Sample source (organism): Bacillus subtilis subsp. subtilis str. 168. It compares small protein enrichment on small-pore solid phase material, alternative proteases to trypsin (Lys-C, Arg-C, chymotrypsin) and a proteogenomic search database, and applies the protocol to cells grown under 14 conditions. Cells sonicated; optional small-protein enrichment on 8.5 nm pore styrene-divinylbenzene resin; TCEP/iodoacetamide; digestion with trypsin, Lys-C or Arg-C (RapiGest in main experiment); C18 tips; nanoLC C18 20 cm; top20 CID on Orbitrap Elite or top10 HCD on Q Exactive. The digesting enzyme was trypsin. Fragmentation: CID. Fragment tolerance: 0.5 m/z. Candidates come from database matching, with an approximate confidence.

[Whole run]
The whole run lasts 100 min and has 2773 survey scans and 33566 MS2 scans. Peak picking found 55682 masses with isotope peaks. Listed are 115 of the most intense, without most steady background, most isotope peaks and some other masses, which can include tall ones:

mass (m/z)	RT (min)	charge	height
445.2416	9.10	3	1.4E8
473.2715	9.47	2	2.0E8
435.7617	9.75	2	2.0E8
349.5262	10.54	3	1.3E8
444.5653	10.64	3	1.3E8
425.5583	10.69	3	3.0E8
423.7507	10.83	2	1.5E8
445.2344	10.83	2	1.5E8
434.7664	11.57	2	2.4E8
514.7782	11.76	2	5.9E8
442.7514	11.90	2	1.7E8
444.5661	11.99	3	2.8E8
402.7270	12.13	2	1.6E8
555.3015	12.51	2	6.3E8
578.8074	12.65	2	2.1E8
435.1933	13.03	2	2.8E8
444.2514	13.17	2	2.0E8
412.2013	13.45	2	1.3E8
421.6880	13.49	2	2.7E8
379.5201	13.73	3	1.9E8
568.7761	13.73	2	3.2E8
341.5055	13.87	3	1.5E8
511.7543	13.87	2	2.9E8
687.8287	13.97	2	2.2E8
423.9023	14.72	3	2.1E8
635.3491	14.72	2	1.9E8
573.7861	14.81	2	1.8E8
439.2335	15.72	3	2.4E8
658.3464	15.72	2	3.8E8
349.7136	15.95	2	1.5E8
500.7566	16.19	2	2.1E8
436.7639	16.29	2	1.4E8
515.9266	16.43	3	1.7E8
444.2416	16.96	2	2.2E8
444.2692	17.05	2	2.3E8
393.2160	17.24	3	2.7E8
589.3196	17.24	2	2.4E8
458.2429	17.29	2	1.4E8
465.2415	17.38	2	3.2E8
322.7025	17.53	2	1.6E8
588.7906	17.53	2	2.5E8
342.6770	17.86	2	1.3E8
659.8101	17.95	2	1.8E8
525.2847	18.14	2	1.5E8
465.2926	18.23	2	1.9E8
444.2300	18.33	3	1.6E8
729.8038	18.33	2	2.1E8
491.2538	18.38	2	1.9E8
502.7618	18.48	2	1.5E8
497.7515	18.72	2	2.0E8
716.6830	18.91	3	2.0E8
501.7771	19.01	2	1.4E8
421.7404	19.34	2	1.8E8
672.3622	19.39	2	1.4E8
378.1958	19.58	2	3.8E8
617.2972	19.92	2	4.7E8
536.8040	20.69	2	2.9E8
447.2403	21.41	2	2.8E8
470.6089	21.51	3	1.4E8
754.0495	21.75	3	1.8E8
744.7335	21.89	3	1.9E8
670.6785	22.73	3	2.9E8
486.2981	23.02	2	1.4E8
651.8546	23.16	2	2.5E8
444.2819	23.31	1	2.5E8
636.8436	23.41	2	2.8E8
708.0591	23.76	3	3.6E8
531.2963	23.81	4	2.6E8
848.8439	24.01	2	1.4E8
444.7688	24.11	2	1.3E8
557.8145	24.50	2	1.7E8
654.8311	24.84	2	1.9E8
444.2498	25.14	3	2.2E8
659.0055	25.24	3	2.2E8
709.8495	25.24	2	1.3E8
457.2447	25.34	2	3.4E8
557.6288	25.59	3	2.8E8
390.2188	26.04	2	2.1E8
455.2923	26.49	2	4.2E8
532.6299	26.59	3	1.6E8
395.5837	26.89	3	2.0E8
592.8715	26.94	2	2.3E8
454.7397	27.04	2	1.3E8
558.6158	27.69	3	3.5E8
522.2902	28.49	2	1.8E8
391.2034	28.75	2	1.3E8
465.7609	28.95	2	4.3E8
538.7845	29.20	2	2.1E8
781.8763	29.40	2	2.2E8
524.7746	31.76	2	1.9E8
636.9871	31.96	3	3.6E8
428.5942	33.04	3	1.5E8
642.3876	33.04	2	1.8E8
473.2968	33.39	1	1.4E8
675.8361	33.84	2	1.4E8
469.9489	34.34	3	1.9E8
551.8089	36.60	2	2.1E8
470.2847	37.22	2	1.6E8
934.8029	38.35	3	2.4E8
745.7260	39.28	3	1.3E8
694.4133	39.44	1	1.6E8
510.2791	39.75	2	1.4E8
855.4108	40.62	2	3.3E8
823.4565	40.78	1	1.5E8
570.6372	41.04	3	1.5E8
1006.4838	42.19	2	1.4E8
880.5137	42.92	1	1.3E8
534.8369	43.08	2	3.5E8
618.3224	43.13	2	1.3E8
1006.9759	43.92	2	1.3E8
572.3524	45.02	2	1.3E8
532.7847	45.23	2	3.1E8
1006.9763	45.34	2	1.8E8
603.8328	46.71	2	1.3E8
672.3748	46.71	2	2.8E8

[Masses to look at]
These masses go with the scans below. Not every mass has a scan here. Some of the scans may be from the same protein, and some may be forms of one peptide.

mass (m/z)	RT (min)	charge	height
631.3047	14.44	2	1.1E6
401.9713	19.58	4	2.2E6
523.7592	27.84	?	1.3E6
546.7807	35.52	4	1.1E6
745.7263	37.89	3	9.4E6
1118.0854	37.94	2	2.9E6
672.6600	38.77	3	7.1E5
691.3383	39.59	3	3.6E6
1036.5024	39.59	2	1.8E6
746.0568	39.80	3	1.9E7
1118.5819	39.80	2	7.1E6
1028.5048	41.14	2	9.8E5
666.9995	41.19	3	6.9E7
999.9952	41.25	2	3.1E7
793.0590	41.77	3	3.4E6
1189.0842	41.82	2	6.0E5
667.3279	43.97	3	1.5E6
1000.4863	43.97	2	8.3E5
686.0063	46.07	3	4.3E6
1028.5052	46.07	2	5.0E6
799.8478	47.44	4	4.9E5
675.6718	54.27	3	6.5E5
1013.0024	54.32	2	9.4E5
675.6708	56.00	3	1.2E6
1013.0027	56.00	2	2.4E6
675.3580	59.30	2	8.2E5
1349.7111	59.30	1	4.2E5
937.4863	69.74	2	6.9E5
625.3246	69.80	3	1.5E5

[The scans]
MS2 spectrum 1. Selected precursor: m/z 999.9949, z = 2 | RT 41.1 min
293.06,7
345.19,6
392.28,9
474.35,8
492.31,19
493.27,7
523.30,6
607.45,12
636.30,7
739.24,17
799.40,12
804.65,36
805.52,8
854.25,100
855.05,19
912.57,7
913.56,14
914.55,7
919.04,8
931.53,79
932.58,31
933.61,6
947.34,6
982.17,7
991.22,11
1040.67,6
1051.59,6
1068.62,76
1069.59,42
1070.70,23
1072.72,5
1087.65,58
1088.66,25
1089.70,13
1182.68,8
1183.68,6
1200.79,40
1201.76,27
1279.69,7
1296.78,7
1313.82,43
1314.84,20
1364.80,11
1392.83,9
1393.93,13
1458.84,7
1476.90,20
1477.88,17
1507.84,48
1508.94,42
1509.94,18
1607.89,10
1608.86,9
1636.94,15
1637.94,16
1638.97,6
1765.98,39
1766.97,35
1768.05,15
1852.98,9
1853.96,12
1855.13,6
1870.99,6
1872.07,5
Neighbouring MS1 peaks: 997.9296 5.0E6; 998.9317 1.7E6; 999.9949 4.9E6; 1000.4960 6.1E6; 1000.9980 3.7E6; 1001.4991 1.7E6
Fragment matches: 345.19 [y3-H2O], 392.28 [b3], 474.35 [y4-H2O], 492.31 [y4], 493.27 [y4 isotope], 523.30 [b4], 607.45 [y5], 739.24 [y12 2+], 799.40 [b6], 804.65 [y13 2+], 854.25 [y14 2+], 912.57 [b7], 913.56 [y8-H2O], 931.53 [y8], 932.58 [y8 isotope], 991.22 [parent-H2O 2+], 1040.67 [a8], 1051.59 [b8-NH3], 1068.62 [b8], 1069.59 [b8 isotope], 1087.65 [y9], 1088.66 [y9 isotope], 1182.68 [y10-H2O], 1200.79 [y10], 1201.76 [y10 isotope], 1279.69 [b10], 1296.78 [y11-NH3], 1313.82 [y11], 1314.84 [y11 isotope], 1364.80 [a11], 1392.83 [b11], 1458.84 [y12-H2O], 1476.90 [y12], 1477.88 [y12 isotope], 1507.84 [b12], 1508.94 [b12 isotope], 1607.89 [y13], 1608.86 [y13 isotope], 1636.94 [b13], 1637.94 [b13 isotope], 1765.98 [b14], 1766.97 [b14 isotope], 1852.98 [b15], 1853.96 [b15 isotope]
Likeliest peptide: YEVMYIIRPNIDEESK
Certainty: firm
From: Small ribosomal subunit protein bS6 (rpsF, P21468)

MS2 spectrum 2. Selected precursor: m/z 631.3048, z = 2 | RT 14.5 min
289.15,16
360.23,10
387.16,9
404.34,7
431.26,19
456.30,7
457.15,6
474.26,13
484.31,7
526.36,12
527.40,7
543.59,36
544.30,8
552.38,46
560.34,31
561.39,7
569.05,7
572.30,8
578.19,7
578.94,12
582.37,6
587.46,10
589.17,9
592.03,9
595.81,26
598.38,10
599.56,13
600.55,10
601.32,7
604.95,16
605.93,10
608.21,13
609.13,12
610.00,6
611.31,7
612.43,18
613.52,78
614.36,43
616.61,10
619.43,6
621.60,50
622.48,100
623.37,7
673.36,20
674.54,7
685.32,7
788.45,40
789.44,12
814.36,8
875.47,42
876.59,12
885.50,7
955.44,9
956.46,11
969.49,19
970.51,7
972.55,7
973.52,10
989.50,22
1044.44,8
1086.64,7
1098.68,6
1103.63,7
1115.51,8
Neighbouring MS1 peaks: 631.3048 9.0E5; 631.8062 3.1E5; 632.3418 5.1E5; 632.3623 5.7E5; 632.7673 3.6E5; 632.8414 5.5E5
Fragment matches: 289.15 [y3], 360.23 [y4], 387.16 [b4], 431.26 [y5], 456.30 [b5-H2O], 474.26 [b5], 552.38 [y11 2+], 560.34 [y6], 561.39 [y6 isotope], 572.30 [b6-NH3], 589.17 [b6], 595.81 [y12 2+], 622.48 [parent-H2O 2+], 673.36 [y7], 674.54 [y7 isotope], 685.32 [b7-NH3], 788.45 [y8], 789.44 [y8 isotope], 814.36 [b8-NH3], 875.47 [y9], 876.59 [y9 isotope], 885.50 [b9-NH3], 955.44 [b10-H2O], 956.46 [b10-NH3], 972.55 [y10-NH3], 973.52 [b10], 989.50 [y10], 1044.44 [b11], 1086.64 [y11-NH3], 1103.63 [y11], 1115.51 [b12]
Likeliest peptide: ASNNSDLEAAAAK
Certainty: firm
From: Sporulation delaying protein C (sdpC, O34344)

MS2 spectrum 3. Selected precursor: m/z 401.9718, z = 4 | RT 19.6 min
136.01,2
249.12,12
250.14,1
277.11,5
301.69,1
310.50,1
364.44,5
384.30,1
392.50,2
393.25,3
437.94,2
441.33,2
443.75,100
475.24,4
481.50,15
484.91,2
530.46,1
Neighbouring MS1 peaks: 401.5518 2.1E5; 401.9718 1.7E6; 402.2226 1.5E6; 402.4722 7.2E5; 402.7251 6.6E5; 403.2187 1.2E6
Fragment matches: 249.12 [a2], 277.11 [b2], 443.75 [y11 3+], 481.50 [y12 3+ or y8 2+]
Likeliest peptide: YIIRPNIDEESKK
Certainty: fair
From: Small ribosomal subunit protein bS6 (rpsF, P21468), if the peptide is right

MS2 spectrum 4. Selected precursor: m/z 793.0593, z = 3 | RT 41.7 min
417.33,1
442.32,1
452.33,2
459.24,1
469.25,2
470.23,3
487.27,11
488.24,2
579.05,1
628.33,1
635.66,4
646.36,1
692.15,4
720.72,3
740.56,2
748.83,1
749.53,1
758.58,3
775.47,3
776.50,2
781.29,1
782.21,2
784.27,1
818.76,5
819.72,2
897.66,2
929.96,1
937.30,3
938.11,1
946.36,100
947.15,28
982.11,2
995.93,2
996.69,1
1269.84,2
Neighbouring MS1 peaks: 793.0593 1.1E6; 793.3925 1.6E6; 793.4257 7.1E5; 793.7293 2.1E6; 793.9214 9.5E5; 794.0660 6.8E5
Fragment matches: 469.25 [b5-H2O], 470.23 [b5-NH3], 487.27 [b5], 488.24 [b5 isotope], 818.76 [y14 2+], 897.66 [y16 2+], 946.36 [y17 2+], 995.93 [y18 2+]
Likeliest peptide: DGTNVPGTPPLAPLDHYEQEVK
Certainty: tentative
From: Menaquinol:cytochrome c reductase iron-sulfur subunit (qcrA, P46911), if the peptide is right

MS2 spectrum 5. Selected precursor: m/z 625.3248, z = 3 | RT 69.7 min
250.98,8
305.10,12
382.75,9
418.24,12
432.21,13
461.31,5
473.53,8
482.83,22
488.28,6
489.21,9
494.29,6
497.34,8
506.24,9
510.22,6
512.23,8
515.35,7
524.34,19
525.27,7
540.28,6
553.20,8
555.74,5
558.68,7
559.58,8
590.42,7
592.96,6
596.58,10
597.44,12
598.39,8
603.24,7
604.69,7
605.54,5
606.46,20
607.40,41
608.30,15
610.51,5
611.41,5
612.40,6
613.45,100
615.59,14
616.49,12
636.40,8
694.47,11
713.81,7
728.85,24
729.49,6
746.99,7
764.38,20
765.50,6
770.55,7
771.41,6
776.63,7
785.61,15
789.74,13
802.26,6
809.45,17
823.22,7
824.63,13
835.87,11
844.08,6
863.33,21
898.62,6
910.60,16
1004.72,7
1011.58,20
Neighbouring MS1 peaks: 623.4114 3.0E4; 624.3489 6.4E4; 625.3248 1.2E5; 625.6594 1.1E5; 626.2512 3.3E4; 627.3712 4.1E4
Fragment matches: 305.10 [y3], 382.75 [b6 2+], 418.24 [y4], 482.83 [b8 2+], 489.21 [b4], 506.24 [y9 2+], 524.34 [b9-H2O 2+], 555.74 [y10 2+], 636.40 [b5], 694.47 [y6], 728.85 [b12 2+], 764.38 [b6], 765.50 [b6 isotope], 785.61 [b13 2+], 809.45 [y7], 835.87 [b14 2+], 863.33 [b7], 910.60 [y8], 1011.58 [y9]
Likeliest peptide: (+26.02)-LADYFQVTTDYLLTGK
Certainty: fair
From: HTH-type transcriptional regulator Xre (xre, P23789), if the peptide is right

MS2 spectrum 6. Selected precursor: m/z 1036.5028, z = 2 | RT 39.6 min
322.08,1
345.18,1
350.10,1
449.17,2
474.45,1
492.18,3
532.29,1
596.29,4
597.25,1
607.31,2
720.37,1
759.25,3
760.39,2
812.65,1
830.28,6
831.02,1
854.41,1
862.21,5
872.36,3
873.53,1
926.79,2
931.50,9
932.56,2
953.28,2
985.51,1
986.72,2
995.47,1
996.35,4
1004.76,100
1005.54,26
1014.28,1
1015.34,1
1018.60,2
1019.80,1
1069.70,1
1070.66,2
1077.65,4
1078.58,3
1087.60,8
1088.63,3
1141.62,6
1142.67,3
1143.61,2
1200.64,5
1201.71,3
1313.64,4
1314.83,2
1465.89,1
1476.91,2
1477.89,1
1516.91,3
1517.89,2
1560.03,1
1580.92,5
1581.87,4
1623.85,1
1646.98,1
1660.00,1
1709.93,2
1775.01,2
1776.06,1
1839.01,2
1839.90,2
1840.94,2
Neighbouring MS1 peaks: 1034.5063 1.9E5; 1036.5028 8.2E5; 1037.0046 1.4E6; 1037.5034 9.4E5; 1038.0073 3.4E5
Against scan 1, the neutral mass is about 73.02 Da heavier. Recurring here: scan 1's y4, y8, y9, y10, y11 and y12. Moved by the same mass: scan 1's b4 to 596.29, b6 to 872.36, b8 to 1141.62, b12 to 1580.92, b14 to 1839.01.
Fragment matches: 492.18 [y4], 596.29 [b4], 597.25 [b4 isotope], 759.25 [b5], 760.39 [b5 isotope], 862.21 [y14 2+], 872.36 [b6], 873.53 [b6 isotope], 926.79 [y15 2+], 931.50 [y8], 932.56 [y8 isotope], 1087.60 [y9], 1088.63 [y9 isotope], 1141.62 [b8], 1142.67 [b8 isotope], 1200.64 [y10], 1201.71 [y10 isotope], 1313.64 [y11], 1314.83 [y11 isotope], 1476.91 [y12], 1477.89 [y12 isotope], 1580.92 [b12], 1581.87 [b12 isotope], 1839.01 [b14], 1839.90 [b14 isotope]
Likeliest peptide: (+57.02)-YEVM(+15.99)YIIRPNIDEESK
Certainty: fair
Other possibilities: YE(+57.02)VM(+15.99)YIIRPNIDEESK [speculative]
From: Small ribosomal subunit protein bS6 (rpsF, P21468)

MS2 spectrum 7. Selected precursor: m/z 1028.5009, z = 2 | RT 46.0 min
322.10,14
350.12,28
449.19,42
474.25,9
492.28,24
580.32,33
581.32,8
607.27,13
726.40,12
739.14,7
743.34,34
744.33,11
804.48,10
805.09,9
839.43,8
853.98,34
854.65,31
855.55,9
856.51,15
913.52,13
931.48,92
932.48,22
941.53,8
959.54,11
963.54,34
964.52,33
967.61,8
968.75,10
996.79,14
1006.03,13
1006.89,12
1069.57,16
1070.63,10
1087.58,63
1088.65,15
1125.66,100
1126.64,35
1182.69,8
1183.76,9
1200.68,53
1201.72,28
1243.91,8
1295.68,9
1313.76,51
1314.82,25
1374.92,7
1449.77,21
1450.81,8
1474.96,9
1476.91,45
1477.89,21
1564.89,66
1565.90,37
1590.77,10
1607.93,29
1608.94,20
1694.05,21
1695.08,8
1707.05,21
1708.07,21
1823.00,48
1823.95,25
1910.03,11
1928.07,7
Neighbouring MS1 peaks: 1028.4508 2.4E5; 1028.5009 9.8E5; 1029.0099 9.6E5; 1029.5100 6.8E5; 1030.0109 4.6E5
Fragment matches: 322.10 [a2], 350.12 [b2], 449.19 [b3], 474.25 [y4-H2O], 492.28 [y4], 580.32 [b4], 581.32 [b4 isotope], 607.27 [y5], 739.14 [y12 2+], 743.34 [b5], 744.33 [b5 isotope], 804.48 [y13 2+], 853.98 [y14 2+], 856.51 [b6], 913.52 [y8-H2O], 931.48 [y8], 932.48 [y8 isotope], 941.53 [a7], 1069.57 [y9-H2O], 1070.63 [y9-H2O isotope], 1087.58 [y9], 1088.65 [y9 isotope], 1125.66 [b8], 1126.64 [b8 isotope], 1182.69 [y10-H2O], 1200.68 [y10], 1201.72 [y10 isotope], 1295.68 [y11-H2O], 1313.76 [y11], 1314.82 [y11 isotope], 1449.77 [b11], 1450.81 [b11 isotope], 1476.91 [y12], 1477.89 [y12 isotope], 1564.89 [b12], 1565.90 [b12 isotope], 1590.77 [y13-NH3], 1607.93 [y13], 1608.94 [y13 isotope], 1707.05 [y14], 1708.07 [y14 isotope], 1823.00 [b14], 1823.95 [b14 isotope], 1910.03 [b15]
Likeliest peptide: (+57.02)-YEVMYIIRPNIDEESK
Certainty: speculative
From: Small ribosomal subunit protein bS6 (rpsF, P21468), if the peptide is right

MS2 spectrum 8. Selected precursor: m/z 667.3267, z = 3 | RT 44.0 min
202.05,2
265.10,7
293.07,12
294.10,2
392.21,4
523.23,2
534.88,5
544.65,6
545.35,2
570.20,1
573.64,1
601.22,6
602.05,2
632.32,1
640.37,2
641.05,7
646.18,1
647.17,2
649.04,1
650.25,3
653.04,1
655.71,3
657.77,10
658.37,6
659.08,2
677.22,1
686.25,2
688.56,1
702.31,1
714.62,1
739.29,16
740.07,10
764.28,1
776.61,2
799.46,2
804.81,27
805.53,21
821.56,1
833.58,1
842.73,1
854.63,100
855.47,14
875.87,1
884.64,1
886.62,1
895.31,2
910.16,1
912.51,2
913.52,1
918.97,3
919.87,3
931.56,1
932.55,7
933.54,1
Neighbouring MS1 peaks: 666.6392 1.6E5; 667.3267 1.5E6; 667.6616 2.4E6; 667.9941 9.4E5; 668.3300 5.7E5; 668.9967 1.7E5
Against scan 1, the neutral mass is about 0.98 Da heavier. The peaks in common include scan 1's b3, b4, b6, y12 2+, y13 2+ and y14 2+.
Fragment matches: 265.10 [a2], 293.07 [b2], 392.21 [b3], 523.23 [b4], 534.88 [b8 2+], 544.65 [y9 2+], 601.22 [y10 2+], 641.05 [b10 2+], 657.77 [y11 2+], 739.29 [y12 2+], 799.46 [b6], 804.81 [y13 2+], 854.63 [y14 2+], 932.55 [y8], 933.54 [y8 isotope]
Likeliest peptide: YEVMYIIRPN(+0.98)IDEESK
Certainty: good
From: Small ribosomal subunit protein bS6 (rpsF, P21468)

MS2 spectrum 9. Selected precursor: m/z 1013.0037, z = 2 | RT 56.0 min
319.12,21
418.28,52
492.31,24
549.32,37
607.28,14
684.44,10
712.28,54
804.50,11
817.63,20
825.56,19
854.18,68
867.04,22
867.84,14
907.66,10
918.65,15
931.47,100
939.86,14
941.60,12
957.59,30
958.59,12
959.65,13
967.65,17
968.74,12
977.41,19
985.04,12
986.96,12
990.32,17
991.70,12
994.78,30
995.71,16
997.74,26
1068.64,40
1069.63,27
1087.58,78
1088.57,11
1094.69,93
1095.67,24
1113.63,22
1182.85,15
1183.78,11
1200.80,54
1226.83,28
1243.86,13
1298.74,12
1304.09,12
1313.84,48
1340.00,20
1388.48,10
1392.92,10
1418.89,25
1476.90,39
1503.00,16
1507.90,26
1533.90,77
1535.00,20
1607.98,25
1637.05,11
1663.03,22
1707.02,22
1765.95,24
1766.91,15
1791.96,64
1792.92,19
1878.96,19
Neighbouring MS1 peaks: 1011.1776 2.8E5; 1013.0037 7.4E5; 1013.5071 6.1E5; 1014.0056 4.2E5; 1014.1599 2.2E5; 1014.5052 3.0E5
Compared with scan 1, this peptide measures about 26.02 Da heavier. Shared peaks include that scan's y8, y9, y10, y11, y12, y13, y13 2+ and y14 2+. Shifted by that mass: that scan's b3 to 418.28, b4 to 549.32, b6 to 825.56, b8 to 1094.69, b11 to 1418.89.
Fragment matches: 319.12 [b2], 418.28 [b3], 492.31 [y4], 549.32 [b4], 607.28 [y5], 684.44 [a5], 712.28 [b5], 804.50 [y13 2+], 825.56 [b6], 854.18 [y14 2+], 918.65 [y15 2+], 931.47 [y8], 1087.58 [y9], 1088.57 [y9 isotope], 1094.69 [b8], 1095.67 [b8 isotope], 1200.80 [y10], 1313.84 [y11], 1418.89 [b11], 1476.90 [y12], 1533.90 [b12], 1535.00 [b12 isotope], 1607.98 [y13], 1663.03 [b13], 1707.02 [y14], 1791.96 [b14], 1792.92 [b14 isotope], 1878.96 [b15]
Likeliest peptide: (+26.02)-YEVMYIIRPNIDEESK
Certainty: good
From: Small ribosomal subunit protein bS6 (rpsF, P21468)

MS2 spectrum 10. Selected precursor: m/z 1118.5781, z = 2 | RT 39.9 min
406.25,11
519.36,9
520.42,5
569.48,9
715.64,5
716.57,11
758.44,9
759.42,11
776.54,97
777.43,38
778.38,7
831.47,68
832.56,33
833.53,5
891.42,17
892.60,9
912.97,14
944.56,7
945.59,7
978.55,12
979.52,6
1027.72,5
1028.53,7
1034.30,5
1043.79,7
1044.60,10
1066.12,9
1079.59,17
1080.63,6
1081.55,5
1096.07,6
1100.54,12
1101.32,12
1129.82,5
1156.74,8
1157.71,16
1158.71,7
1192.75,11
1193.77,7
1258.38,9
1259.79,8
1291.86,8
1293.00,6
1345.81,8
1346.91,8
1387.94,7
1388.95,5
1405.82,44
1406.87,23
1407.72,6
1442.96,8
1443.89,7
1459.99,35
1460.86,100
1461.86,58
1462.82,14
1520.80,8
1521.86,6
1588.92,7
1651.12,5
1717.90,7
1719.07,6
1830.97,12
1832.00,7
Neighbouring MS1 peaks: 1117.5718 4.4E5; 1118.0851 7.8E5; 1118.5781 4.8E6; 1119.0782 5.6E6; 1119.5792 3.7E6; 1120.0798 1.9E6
Fragment matches: 406.25 [y4], 519.36 [y5], 569.48 [b5], 716.57 [b6], 758.44 [y8-H2O], 759.42 [y8-NH3 or b14 2+], 776.54 [y8], 777.43 [y8 isotope], 831.47 [b7], 832.56 [b7 isotope], 891.42 [y9], 892.60 [y9 isotope], 945.59 [b8], 978.55 [y10], 979.52 [y10 isotope], 1027.72 [b9-NH3], 1044.60 [b9], 1079.59 [y11], 1080.63 [y11 isotope], 1157.71 [b10], 1158.71 [b10 isotope], 1192.75 [y12], 1193.77 [y12 isotope], 1291.86 [y13], 1293.00 [y13 isotope], 1345.81 [b12], 1346.91 [b12 isotope], 1405.82 [y14], 1406.87 [y14 isotope], 1460.86 [b13], 1461.86 [b13 isotope], 1520.80 [y15], 1521.86 [y15 isotope], 1588.92 [b15], 1717.90 [b16], 1719.07 [b16 isotope], 1830.97 [b17], 1832.00 [b17 isotope]
Likeliest peptide: AVIERFN(+0.98)NVLTSN(+0.98)GAEITGTK
Certainty: good
Other possibilities: AVIERFNN(+0.98)VLTSN(+0.98)GAEITGTK [speculative]
From: Small ribosomal subunit protein bS6 (rpsF, P21468)

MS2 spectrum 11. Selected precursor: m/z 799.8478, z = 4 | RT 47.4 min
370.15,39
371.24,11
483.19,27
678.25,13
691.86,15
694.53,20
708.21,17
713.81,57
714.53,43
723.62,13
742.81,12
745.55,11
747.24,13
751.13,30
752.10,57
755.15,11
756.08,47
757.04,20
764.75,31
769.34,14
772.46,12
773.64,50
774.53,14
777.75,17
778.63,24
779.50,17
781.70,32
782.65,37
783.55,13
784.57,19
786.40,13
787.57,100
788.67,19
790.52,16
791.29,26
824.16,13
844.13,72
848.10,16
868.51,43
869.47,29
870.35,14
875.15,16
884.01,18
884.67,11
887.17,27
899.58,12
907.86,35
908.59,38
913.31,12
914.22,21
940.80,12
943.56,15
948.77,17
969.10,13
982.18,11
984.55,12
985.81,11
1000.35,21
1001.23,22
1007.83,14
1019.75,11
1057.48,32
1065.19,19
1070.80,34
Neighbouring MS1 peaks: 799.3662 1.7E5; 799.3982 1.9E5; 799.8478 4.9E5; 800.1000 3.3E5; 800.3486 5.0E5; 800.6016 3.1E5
Fragment matches: 691.86 [b12 2+], 694.53 [y6], 708.21 [b6], 756.08 [b13 2+], 781.70 [y20 3+], 787.57 [y13 2+], 844.13 [y14 2+], 848.10 [b15 2+], 907.86 [y15 2+], 1007.83 [b17 2+], 1057.48 [b9], 1065.19 [b18 2+], 1070.80 [y18 2+]
Likeliest peptide: KSDDDM(+15.99)FSDPDLQLAYRDMQDFSPESK
Certainty: good
From: HTH-type transcriptional regulator Xre (xre, P23789)

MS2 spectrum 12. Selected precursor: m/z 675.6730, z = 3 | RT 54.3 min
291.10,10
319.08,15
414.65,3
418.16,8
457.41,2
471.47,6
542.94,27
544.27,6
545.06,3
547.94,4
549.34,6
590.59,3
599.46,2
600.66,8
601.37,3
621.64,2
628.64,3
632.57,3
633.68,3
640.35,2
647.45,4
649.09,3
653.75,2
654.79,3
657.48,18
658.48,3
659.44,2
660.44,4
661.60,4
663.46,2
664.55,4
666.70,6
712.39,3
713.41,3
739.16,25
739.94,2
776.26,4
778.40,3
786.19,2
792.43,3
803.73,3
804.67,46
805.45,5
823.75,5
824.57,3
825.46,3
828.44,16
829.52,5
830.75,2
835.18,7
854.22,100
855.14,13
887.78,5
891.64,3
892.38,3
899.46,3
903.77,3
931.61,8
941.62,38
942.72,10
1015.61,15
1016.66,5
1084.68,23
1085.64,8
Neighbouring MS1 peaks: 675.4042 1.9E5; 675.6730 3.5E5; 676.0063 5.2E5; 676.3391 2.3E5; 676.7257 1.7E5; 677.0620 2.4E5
The same neutral mass as scan 9, in a different charge state, but 2 min earlier. The peaks in common include scan 9's b2, b3, b4, b5, y13 2+ and y14 2+.
Fragment matches: 291.10 [a2], 319.08 [b2], 418.16 [b3], 544.27 [y9 2+], 547.94 [b8 2+], 549.34 [b4], 657.48 [y11 2+], 712.39 [b5], 739.16 [y12 2+], 804.67 [y13 2+], 854.22 [y14 2+]
Likeliest peptide: (+26.02)-YEVMYIIRPNIDEESK
Certainty: good
From: Small ribosomal subunit protein bS6 (rpsF, P21468)

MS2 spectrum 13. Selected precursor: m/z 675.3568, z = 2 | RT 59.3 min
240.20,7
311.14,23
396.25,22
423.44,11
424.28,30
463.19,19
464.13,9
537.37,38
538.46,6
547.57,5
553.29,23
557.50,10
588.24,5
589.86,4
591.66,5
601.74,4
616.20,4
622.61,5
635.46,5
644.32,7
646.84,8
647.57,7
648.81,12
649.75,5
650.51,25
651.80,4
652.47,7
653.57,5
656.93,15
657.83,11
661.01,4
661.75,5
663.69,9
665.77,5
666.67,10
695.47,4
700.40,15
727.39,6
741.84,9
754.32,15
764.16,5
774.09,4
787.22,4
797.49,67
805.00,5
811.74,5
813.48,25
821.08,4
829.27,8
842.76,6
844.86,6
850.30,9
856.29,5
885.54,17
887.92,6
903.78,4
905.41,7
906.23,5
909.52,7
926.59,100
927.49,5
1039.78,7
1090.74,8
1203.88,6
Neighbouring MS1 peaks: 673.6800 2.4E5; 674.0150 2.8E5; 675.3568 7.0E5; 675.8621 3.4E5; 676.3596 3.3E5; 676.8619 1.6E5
Fragment matches: 240.20 [b2], 311.14 [b3], 396.25 [a4], 423.44 [y3], 424.28 [b4], 537.37 [y4], 538.46 [y4 isotope], 553.29 [b5], 650.51 [y5], 666.67 [parent-H2O 2+], 700.40 [b6], 797.49 [y6], 813.48 [b7], 926.59 [y7], 927.49 [b8], 1039.78 [y8]
Likeliest peptide: (-17.03)-QQAIEFINYLK
Certainty: firm
From: HTH-type transcriptional regulator Xre (xre, P23789)

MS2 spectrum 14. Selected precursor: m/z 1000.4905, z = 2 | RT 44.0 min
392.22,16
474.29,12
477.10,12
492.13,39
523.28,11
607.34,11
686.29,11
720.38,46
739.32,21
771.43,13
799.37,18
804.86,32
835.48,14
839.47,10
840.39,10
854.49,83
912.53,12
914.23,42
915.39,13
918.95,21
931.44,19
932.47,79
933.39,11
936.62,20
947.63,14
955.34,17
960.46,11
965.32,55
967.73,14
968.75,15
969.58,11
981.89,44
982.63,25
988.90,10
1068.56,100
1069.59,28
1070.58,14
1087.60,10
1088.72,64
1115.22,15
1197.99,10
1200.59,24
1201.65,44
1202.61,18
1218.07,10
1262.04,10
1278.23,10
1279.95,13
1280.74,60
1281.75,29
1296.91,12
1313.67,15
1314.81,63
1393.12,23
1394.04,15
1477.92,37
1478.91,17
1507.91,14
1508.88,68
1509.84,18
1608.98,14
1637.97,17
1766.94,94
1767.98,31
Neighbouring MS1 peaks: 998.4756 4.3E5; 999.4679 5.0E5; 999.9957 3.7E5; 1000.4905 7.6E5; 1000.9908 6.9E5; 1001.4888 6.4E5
Same neutral mass as scan 8, at another charge and at about the same time. Recurring here: scan 8's b3, b4, b6, y8, y13 2+ and y14 2+.
Fragment matches: 392.22 [b3], 474.29 [y4-H2O], 492.13 [y4], 523.28 [b4], 607.34 [y5], 686.29 [b5], 720.38 [y6], 771.43 [a6], 799.37 [b6], 804.86 [y13 2+], 835.48 [y7], 854.49 [y14 2+], 912.53 [b7], 932.47 [y8], 933.39 [y8 isotope], 1068.56 [b8], 1069.59 [b8 isotope], 1088.72 [y9], 1201.65 [y10], 1202.61 [y10 isotope], 1280.74 [b10], 1281.75 [b10 isotope], 1314.81 [y11], 1477.92 [y12], 1478.91 [y12 isotope], 1508.88 [b12], 1509.84 [b12 isotope], 1608.98 [y13], 1637.97 [b13], 1766.94 [b14], 1767.98 [b14 isotope]
Likeliest peptide: YEVMYIIRPN(+0.98)IDEESK
Certainty: firm
From: Small ribosomal subunit protein bS6 (rpsF, P21468)

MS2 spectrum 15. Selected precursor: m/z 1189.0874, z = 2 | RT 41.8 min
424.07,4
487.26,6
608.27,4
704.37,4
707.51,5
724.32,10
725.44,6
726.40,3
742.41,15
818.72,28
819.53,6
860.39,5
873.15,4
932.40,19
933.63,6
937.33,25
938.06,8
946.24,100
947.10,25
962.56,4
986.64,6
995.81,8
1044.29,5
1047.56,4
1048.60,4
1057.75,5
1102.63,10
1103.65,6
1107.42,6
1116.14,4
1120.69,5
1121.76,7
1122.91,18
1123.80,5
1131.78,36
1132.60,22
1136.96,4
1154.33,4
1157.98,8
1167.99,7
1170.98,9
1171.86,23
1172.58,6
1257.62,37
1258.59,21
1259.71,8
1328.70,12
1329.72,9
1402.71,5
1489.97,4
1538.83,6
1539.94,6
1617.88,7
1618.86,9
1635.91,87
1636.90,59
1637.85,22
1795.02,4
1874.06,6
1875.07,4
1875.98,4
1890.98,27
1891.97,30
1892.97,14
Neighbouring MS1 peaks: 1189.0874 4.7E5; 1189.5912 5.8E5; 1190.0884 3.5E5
Fragment matches: 487.26 [b5], 724.32 [b8-H2O], 742.41 [b8], 818.72 [y14 2+], 932.40 [y7], 938.06 [b18 2+], 946.24 [y17 2+], 986.64 [y18-H2O 2+], 995.81 [y18 2+], 1047.56 [y8], 1102.63 [b12-H2O], 1116.14 [b21 2+], 1120.69 [b12], 1131.78 [y21 2+], 1257.62 [y10], 1258.59 [y10 isotope], 1328.70 [y11], 1329.72 [y11 isotope], 1538.83 [y13], 1539.94 [y13 isotope], 1617.88 [y14-H2O], 1618.86 [y14-NH3], 1635.91 [y14], 1636.90 [y14 isotope], 1874.06 [y17-NH3], 1890.98 [y17], 1891.97 [y17 isotope]
Likeliest peptide: DGTNVPGTPPLAPLDHYEQEVK
Certainty: firm
From: Menaquinol:cytochrome c reductase iron-sulfur subunit (qcrA, P46911)

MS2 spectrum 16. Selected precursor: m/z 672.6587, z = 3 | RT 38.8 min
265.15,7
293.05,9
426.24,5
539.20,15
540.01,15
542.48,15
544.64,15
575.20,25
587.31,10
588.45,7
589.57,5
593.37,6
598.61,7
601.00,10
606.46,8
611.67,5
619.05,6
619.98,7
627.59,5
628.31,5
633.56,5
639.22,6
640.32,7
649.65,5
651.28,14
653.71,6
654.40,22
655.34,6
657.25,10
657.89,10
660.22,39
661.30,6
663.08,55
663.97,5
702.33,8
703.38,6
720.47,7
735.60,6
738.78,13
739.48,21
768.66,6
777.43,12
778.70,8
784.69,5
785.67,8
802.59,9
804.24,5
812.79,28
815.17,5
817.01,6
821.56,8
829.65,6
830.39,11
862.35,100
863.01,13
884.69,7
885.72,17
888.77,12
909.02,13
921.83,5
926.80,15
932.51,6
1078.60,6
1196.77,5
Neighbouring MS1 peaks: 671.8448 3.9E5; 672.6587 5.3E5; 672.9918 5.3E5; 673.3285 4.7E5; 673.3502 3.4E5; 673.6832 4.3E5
Compared with scan 14, this peptide measures about 15.99 Da heavier. Recurring here: scan 14's y6 and y8. Moved by the same mass, divided by the ion's charge: that scan's b4 to 539.20, y13 2+ to 812.79, y14 2+ to 862.35.
Fragment matches: 265.15 [a2], 293.05 [b2], 539.20 [b4], 542.48 [y13 3+ or b8 2+], 544.64 [y9 2+], 657.89 [y11 2+], 720.47 [y6], 739.48 [y12 2+], 812.79 [y13 2+], 862.35 [y14 2+], 932.51 [y8]
Likeliest peptide: YEVM(+15.99)YIIRPN(+0.98)IDEESK
Certainty: good
From: Small ribosomal subunit protein bS6 (rpsF, P21468)

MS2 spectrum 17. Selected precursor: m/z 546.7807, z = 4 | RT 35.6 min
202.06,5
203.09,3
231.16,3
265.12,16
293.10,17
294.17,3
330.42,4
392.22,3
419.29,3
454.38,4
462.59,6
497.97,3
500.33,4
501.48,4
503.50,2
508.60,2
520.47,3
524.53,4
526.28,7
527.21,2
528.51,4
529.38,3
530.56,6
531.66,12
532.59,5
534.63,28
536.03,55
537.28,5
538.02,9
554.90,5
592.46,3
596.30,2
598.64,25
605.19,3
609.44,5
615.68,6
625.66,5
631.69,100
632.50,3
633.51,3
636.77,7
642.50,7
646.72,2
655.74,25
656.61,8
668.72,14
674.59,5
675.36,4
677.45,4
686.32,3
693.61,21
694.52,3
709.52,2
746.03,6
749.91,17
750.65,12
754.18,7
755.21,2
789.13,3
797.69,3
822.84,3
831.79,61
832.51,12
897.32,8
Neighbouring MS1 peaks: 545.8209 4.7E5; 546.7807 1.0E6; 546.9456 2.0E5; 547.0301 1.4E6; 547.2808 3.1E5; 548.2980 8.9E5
Fragment matches: 265.12 [a2], 293.10 [b2], 392.22 [b3], 534.63 [b8 2+], 598.64 [y14 3+], 631.69 [y15 3+], 677.45 [y5], 686.32 [b5], 693.61 [y11 2+], 749.91 [y12 2+], 831.79 [y13 2+]
Likeliest peptide: YEVMYIIRPNIDEE(+57.02)SKK
Certainty: speculative
Other possibilities: YEVMYIIRPNIDEESK(+57.02)K [speculative]; YEVMYIIRPNIDE(+57.02)ESKK [speculative]
From: Small ribosomal subunit protein bS6 (rpsF, P21468), if the peptide is right

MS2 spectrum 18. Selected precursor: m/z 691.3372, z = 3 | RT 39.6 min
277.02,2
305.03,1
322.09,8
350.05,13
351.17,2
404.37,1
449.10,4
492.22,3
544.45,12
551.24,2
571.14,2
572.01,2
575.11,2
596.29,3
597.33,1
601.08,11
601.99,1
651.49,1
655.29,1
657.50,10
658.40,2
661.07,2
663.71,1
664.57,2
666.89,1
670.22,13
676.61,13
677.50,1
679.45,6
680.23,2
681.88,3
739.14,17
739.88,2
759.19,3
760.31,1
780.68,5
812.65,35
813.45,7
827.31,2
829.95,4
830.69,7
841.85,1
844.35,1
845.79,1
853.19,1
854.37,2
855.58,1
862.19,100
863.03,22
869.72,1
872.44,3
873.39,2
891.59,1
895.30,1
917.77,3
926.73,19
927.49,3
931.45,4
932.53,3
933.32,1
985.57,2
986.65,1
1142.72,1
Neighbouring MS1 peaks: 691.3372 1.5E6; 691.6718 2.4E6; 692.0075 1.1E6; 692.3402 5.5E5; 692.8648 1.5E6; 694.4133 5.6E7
Against scan 16, the neutral mass is about 56.04 Da heavier. Shared peaks include that scan's y9 2+, y11 2+, y12 2+, y13 2+ and y14 2+.
Fragment matches: 322.09 [a2], 350.05 [b2], 351.17 [b2 isotope], 449.10 [b3], 492.22 [y4], 544.45 [y9 2+], 596.29 [b4], 597.33 [b4 isotope], 601.08 [y10 2+], 657.50 [y11 2+], 676.61 [b10 2+], 739.14 [y12 2+], 759.19 [b5], 760.31 [b5 isotope], 812.65 [y13 2+], 854.37 [b6-H2O], 862.19 [y14 2+], 872.44 [b6], 873.39 [b6 isotope], 926.73 [y15 2+], 931.45 [y8], 932.53 [y8 isotope]
Likeliest peptide: (+57.02)-YEVM(+15.99)YIIRPNIDEESK
Certainty: fair
Other possibilities: YE(+57.02)VM(+15.99)YIIRPNIDEESK [speculative]
From: Small ribosomal subunit protein bS6 (rpsF, P21468)

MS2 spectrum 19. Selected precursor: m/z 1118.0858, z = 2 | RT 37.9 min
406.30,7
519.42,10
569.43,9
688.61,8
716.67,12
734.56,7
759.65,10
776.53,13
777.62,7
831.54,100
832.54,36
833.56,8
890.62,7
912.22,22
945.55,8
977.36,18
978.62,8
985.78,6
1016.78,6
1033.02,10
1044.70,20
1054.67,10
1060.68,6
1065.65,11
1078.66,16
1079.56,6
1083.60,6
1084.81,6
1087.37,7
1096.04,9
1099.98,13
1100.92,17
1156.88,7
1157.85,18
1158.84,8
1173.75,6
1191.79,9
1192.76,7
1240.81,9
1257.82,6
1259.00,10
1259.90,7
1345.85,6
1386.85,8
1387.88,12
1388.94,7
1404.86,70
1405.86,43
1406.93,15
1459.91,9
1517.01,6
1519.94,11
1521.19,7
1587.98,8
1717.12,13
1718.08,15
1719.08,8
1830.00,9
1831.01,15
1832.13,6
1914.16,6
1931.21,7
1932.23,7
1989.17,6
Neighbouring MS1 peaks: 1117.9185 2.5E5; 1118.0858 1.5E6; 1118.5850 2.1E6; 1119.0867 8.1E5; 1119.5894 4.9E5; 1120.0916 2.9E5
Against scan 10, this peptide measures about 0.98 Da lighter. Shared peaks include that scan's b7, b8, b9, b10, b12, y4, y5 and y8.
Fragment matches: 406.30 [y4], 519.42 [y5], 569.43 [b5], 688.61 [a6], 716.67 [b6], 776.53 [y8], 777.62 [y8 isotope], 831.54 [b7], 832.54 [b7 isotope], 890.62 [y9], 912.22 [y17 2+], 945.55 [b8], 1016.78 [a9], 1033.02 [y19 2+], 1044.70 [b9], 1060.68 [y11-H2O], 1078.66 [y11], 1079.56 [y11 isotope], 1157.85 [b10], 1158.84 [b10 isotope], 1173.75 [y12-H2O], 1191.79 [y12], 1192.76 [y12 isotope], 1240.81 [b11-H2O], 1345.85 [b12], 1386.85 [y14-H2O], 1387.88 [y14-NH3], 1388.94 [y14-NH3 isotope], 1404.86 [y14], 1405.86 [y14 isotope], 1459.91 [b13], 1517.01 [b14], 1519.94 [y15], 1587.98 [b15], 1717.12 [b16], 1718.08 [b16 isotope], 1830.00 [b17], 1914.16 [b18-NH3], 1931.21 [b18], 1932.23 [b18 isotope]
Likeliest peptide: AVIERFN(+0.98)NVLTSNGAEITGTK
Certainty: good
From: Small ribosomal subunit protein bS6 (rpsF, P21468)

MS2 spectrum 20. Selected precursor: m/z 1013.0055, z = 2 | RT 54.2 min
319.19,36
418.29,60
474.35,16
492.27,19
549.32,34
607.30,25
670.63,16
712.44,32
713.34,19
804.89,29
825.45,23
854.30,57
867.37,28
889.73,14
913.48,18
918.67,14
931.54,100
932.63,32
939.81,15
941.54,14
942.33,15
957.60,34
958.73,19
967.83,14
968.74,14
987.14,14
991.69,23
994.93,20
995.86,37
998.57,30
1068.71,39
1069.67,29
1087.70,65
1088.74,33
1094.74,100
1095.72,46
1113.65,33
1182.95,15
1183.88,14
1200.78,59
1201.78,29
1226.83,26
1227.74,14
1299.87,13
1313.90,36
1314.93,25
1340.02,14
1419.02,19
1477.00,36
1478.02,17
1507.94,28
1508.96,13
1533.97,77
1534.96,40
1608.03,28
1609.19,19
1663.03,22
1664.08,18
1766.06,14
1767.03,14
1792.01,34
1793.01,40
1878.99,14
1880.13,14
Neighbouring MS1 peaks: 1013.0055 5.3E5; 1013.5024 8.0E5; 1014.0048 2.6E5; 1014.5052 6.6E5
The same neutral mass as scan 12, in a different charge state and at about the same time. The peaks in common include that scan's b2, b3, b4, b5, y13 2+ and y14 2+.
Fragment matches: 319.19 [b2], 418.29 [b3], 474.35 [y4-H2O], 492.27 [y4], 549.32 [b4], 607.30 [y5], 712.44 [b5], 713.34 [b5 isotope], 804.89 [y13 2+], 825.45 [b6], 854.30 [y14 2+], 913.48 [y8-H2O], 918.67 [y15 2+], 931.54 [y8], 932.63 [y8 isotope], 1087.70 [y9], 1088.74 [y9 isotope], 1094.74 [b8], 1095.72 [b8 isotope], 1200.78 [y10], 1201.78 [y10 isotope], 1313.90 [y11], 1314.93 [y11 isotope], 1419.02 [b11], 1477.00 [y12], 1478.02 [y12 isotope], 1533.97 [b12], 1534.96 [b12 isotope], 1608.03 [y13], 1609.19 [y13 isotope], 1663.03 [b13], 1664.08 [b13 isotope], 1792.01 [b14], 1793.01 [b14 isotope], 1878.99 [b15], 1880.13 [b15 isotope]
Likeliest peptide: (+26.02)-YEVMYIIRPNIDEESK
Certainty: good
From: Small ribosomal subunit protein bS6 (rpsF, P21468)

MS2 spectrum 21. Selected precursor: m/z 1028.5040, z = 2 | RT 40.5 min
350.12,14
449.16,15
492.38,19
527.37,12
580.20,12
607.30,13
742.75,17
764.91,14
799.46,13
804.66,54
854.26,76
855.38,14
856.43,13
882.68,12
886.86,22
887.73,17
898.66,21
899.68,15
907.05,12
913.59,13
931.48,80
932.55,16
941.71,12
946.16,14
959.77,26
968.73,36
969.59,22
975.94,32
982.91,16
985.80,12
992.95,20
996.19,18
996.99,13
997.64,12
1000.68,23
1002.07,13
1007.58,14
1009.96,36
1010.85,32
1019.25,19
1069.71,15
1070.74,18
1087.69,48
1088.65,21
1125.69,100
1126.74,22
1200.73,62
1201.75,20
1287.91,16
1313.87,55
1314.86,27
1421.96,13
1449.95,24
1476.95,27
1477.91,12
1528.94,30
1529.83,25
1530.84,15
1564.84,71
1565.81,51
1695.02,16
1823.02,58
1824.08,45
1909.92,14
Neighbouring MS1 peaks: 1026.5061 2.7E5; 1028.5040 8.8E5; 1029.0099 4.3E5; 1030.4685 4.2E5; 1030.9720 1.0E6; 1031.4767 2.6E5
Compared with scan 1, the neutral mass is about 57.02 Da heavier. Shared peaks include that scan's y5, y8, y9, y10, y11, y12, y13 2+ and y14 2+. Shifted by that mass: scan 1's b7 to 969.59, b8 to 1125.69, b11 to 1449.95, b12 to 1564.84, b14 to 1823.02.
Fragment matches: 350.12 [b2], 492.38 [y4], 607.30 [y5], 804.66 [y13 2+], 854.26 [y14 2+], 913.59 [y8-H2O], 931.48 [y8], 932.55 [y8 isotope], 969.59 [b7], 1069.71 [y9-H2O], 1087.69 [y9], 1088.65 [y9 isotope], 1125.69 [b8], 1126.74 [b8 isotope], 1200.73 [y10], 1201.75 [y10 isotope], 1313.87 [y11], 1314.86 [y11 isotope], 1449.95 [b11], 1476.95 [y12], 1477.91 [y12 isotope], 1564.84 [b12], 1565.81 [b12 isotope], 1823.02 [b14], 1824.08 [b14 isotope], 1909.92 [b15]
Likeliest peptide: (+57.02)-YEVMYIIRPNIDEESK
Certainty: tentative
Other possibilities: YE(+57.02)VMYIIRPNIDEESK [speculative]
From: Small ribosomal subunit protein bS6 (rpsF, P21468), if the peptide is right

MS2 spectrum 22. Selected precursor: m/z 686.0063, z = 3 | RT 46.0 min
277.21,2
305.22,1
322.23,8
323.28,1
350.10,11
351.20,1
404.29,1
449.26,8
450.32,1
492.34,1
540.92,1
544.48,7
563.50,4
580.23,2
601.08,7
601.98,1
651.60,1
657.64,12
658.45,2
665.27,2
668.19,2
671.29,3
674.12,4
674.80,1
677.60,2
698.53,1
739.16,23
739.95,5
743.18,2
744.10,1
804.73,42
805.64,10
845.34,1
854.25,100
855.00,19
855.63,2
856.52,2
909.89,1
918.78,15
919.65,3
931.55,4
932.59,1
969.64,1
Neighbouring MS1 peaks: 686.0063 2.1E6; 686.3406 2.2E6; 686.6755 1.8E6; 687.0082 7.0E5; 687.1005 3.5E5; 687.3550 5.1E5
Relative to scan 1, the neutral mass is about 57.02 Da heavier. Shared peaks include scan 1's y8, y12 2+, y13 2+ and y14 2+. Shifted by that mass: that scan's b3 to 449.26, b4 to 580.23, b6 to 856.52.
Fragment matches: 322.23 [a2], 350.10 [b2], 351.20 [b2 isotope], 449.26 [b3], 450.32 [b3 isotope], 544.48 [y9 2+], 563.50 [b8 2+], 580.23 [b4], 601.08 [y10 2+], 657.64 [y11 2+], 739.16 [y12 2+], 804.73 [y13 2+], 854.25 [y14 2+], 856.52 [b6], 918.78 [y15 2+], 931.55 [y8], 932.59 [y8 isotope]
Likeliest peptide: (+57.02)-YEVMYIIRPNIDEESK
Certainty: fair
Other possibilities: YE(+57.02)VMYIIRPNIDEESK [speculative]
From: Small ribosomal subunit protein bS6 (rpsF, P21468)

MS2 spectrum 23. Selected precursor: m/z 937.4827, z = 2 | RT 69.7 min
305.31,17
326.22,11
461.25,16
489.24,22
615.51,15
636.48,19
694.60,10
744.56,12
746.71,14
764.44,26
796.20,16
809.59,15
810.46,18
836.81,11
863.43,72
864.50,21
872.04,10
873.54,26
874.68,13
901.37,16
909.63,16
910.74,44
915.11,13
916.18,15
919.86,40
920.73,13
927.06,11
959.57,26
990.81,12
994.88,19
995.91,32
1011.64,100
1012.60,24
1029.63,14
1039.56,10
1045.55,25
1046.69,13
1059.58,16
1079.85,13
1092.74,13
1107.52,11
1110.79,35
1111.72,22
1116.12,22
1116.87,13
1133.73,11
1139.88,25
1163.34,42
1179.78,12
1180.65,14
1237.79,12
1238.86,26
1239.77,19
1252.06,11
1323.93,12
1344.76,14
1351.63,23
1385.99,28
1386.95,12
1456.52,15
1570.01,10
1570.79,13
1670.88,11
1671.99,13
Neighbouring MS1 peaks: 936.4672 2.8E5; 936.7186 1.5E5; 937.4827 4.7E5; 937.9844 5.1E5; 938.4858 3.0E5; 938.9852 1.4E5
Fragment matches: 305.31 [y3], 326.22 [b3], 461.25 [a4], 489.24 [b4], 636.48 [b5], 694.60 [y6], 764.44 [b6], 809.59 [y7], 863.43 [b7], 864.50 [b7 isotope], 910.74 [y8], 1011.64 [y9], 1012.60 [y9 isotope], 1092.74 [y10-H2O], 1110.79 [y10], 1111.72 [y10 isotope], 1180.65 [b10], 1238.86 [y11], 1239.77 [y11 isotope], 1385.99 [y12], 1386.95 [y12 isotope], 1570.01 [b13], 1670.88 [b14], 1671.99 [b14 isotope]
Likeliest peptide: (+26.02)-LADYFQVTTDYLLTGK
Certainty: good
From: HTH-type transcriptional regulator Xre (xre, P23789)

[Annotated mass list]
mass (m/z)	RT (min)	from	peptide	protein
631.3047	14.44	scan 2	ASNNSDLEAAAAK	sdpC
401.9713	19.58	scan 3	YIIRPNIDEESKK (uncertain)	rpsF, if the peptide is right
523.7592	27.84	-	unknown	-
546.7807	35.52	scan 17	YEVMYIIRPNIDEE(+57.02)SKK (only a guess)	rpsF, if the peptide is right
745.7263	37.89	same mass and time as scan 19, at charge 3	AVIERFN(+0.98)NVLTSNGAEITGTK	rpsF
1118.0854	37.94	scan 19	AVIERFN(+0.98)NVLTSNGAEITGTK	rpsF
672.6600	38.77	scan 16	YEVM(+15.99)YIIRPN(+0.98)IDEESK	rpsF
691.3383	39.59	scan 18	(+57.02)-YEVM(+15.99)YIIRPNIDEESK (site uncertain)	rpsF
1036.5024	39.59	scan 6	(+57.02)-YEVM(+15.99)YIIRPNIDEESK (site uncertain)	rpsF
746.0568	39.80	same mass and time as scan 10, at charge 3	AVIERFN(+0.98)NVLTSN(+0.98)GAEITGTK (site uncertain)	rpsF
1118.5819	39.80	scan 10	AVIERFN(+0.98)NVLTSN(+0.98)GAEITGTK (site uncertain)	rpsF
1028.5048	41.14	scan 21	(+57.02)-YEVMYIIRPNIDEESK (uncertain)	rpsF, if the peptide is right
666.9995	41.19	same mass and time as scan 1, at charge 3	YEVMYIIRPNIDEESK	rpsF
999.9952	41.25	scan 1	YEVMYIIRPNIDEESK	rpsF
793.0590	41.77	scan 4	DGTNVPGTPPLAPLDHYEQEVK (uncertain)	qcrA, if the peptide is right
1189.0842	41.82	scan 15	DGTNVPGTPPLAPLDHYEQEVK	qcrA
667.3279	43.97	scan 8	YEVMYIIRPN(+0.98)IDEESK	rpsF
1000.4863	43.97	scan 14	YEVMYIIRPN(+0.98)IDEESK	rpsF
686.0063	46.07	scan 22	(+57.02)-YEVMYIIRPNIDEESK (site uncertain)	rpsF
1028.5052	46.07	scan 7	(+57.02)-YEVMYIIRPNIDEESK (only a guess)	rpsF, if the peptide is right
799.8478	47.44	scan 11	KSDDDM(+15.99)FSDPDLQLAYRDMQDFSPESK	xre
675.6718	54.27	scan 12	(+26.02)-YEVMYIIRPNIDEESK	rpsF
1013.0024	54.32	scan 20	(+26.02)-YEVMYIIRPNIDEESK	rpsF
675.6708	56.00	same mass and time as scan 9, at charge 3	(+26.02)-YEVMYIIRPNIDEESK	rpsF
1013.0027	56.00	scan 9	(+26.02)-YEVMYIIRPNIDEESK	rpsF
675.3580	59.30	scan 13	(-17.03)-QQAIEFINYLK	xre
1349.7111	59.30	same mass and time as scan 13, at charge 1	(-17.03)-QQAIEFINYLK	xre
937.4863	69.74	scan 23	(+26.02)-LADYFQVTTDYLLTGK	xre
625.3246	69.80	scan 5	(+26.02)-LADYFQVTTDYLLTGK (uncertain)	xre, if the peptide is right

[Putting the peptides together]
- Scans 1, 6, 8, 9, 10, 12, 14, 16, 18, 19, 20 and 22: 2 peptides of Small ribosomal subunit protein bS6 (rpsF, P21468). These scans cover residues 4-19 and 21-41 of its 95 residues. Scans 3, 7, 17 and 21 may belong here too.
- Scans 11, 13 and 23: 3 peptides of HTH-type transcriptional regulator Xre (xre, P23789). These scans cover residues 47-62 and 65-102 of its 113 residues. Scan 5 may belong here too.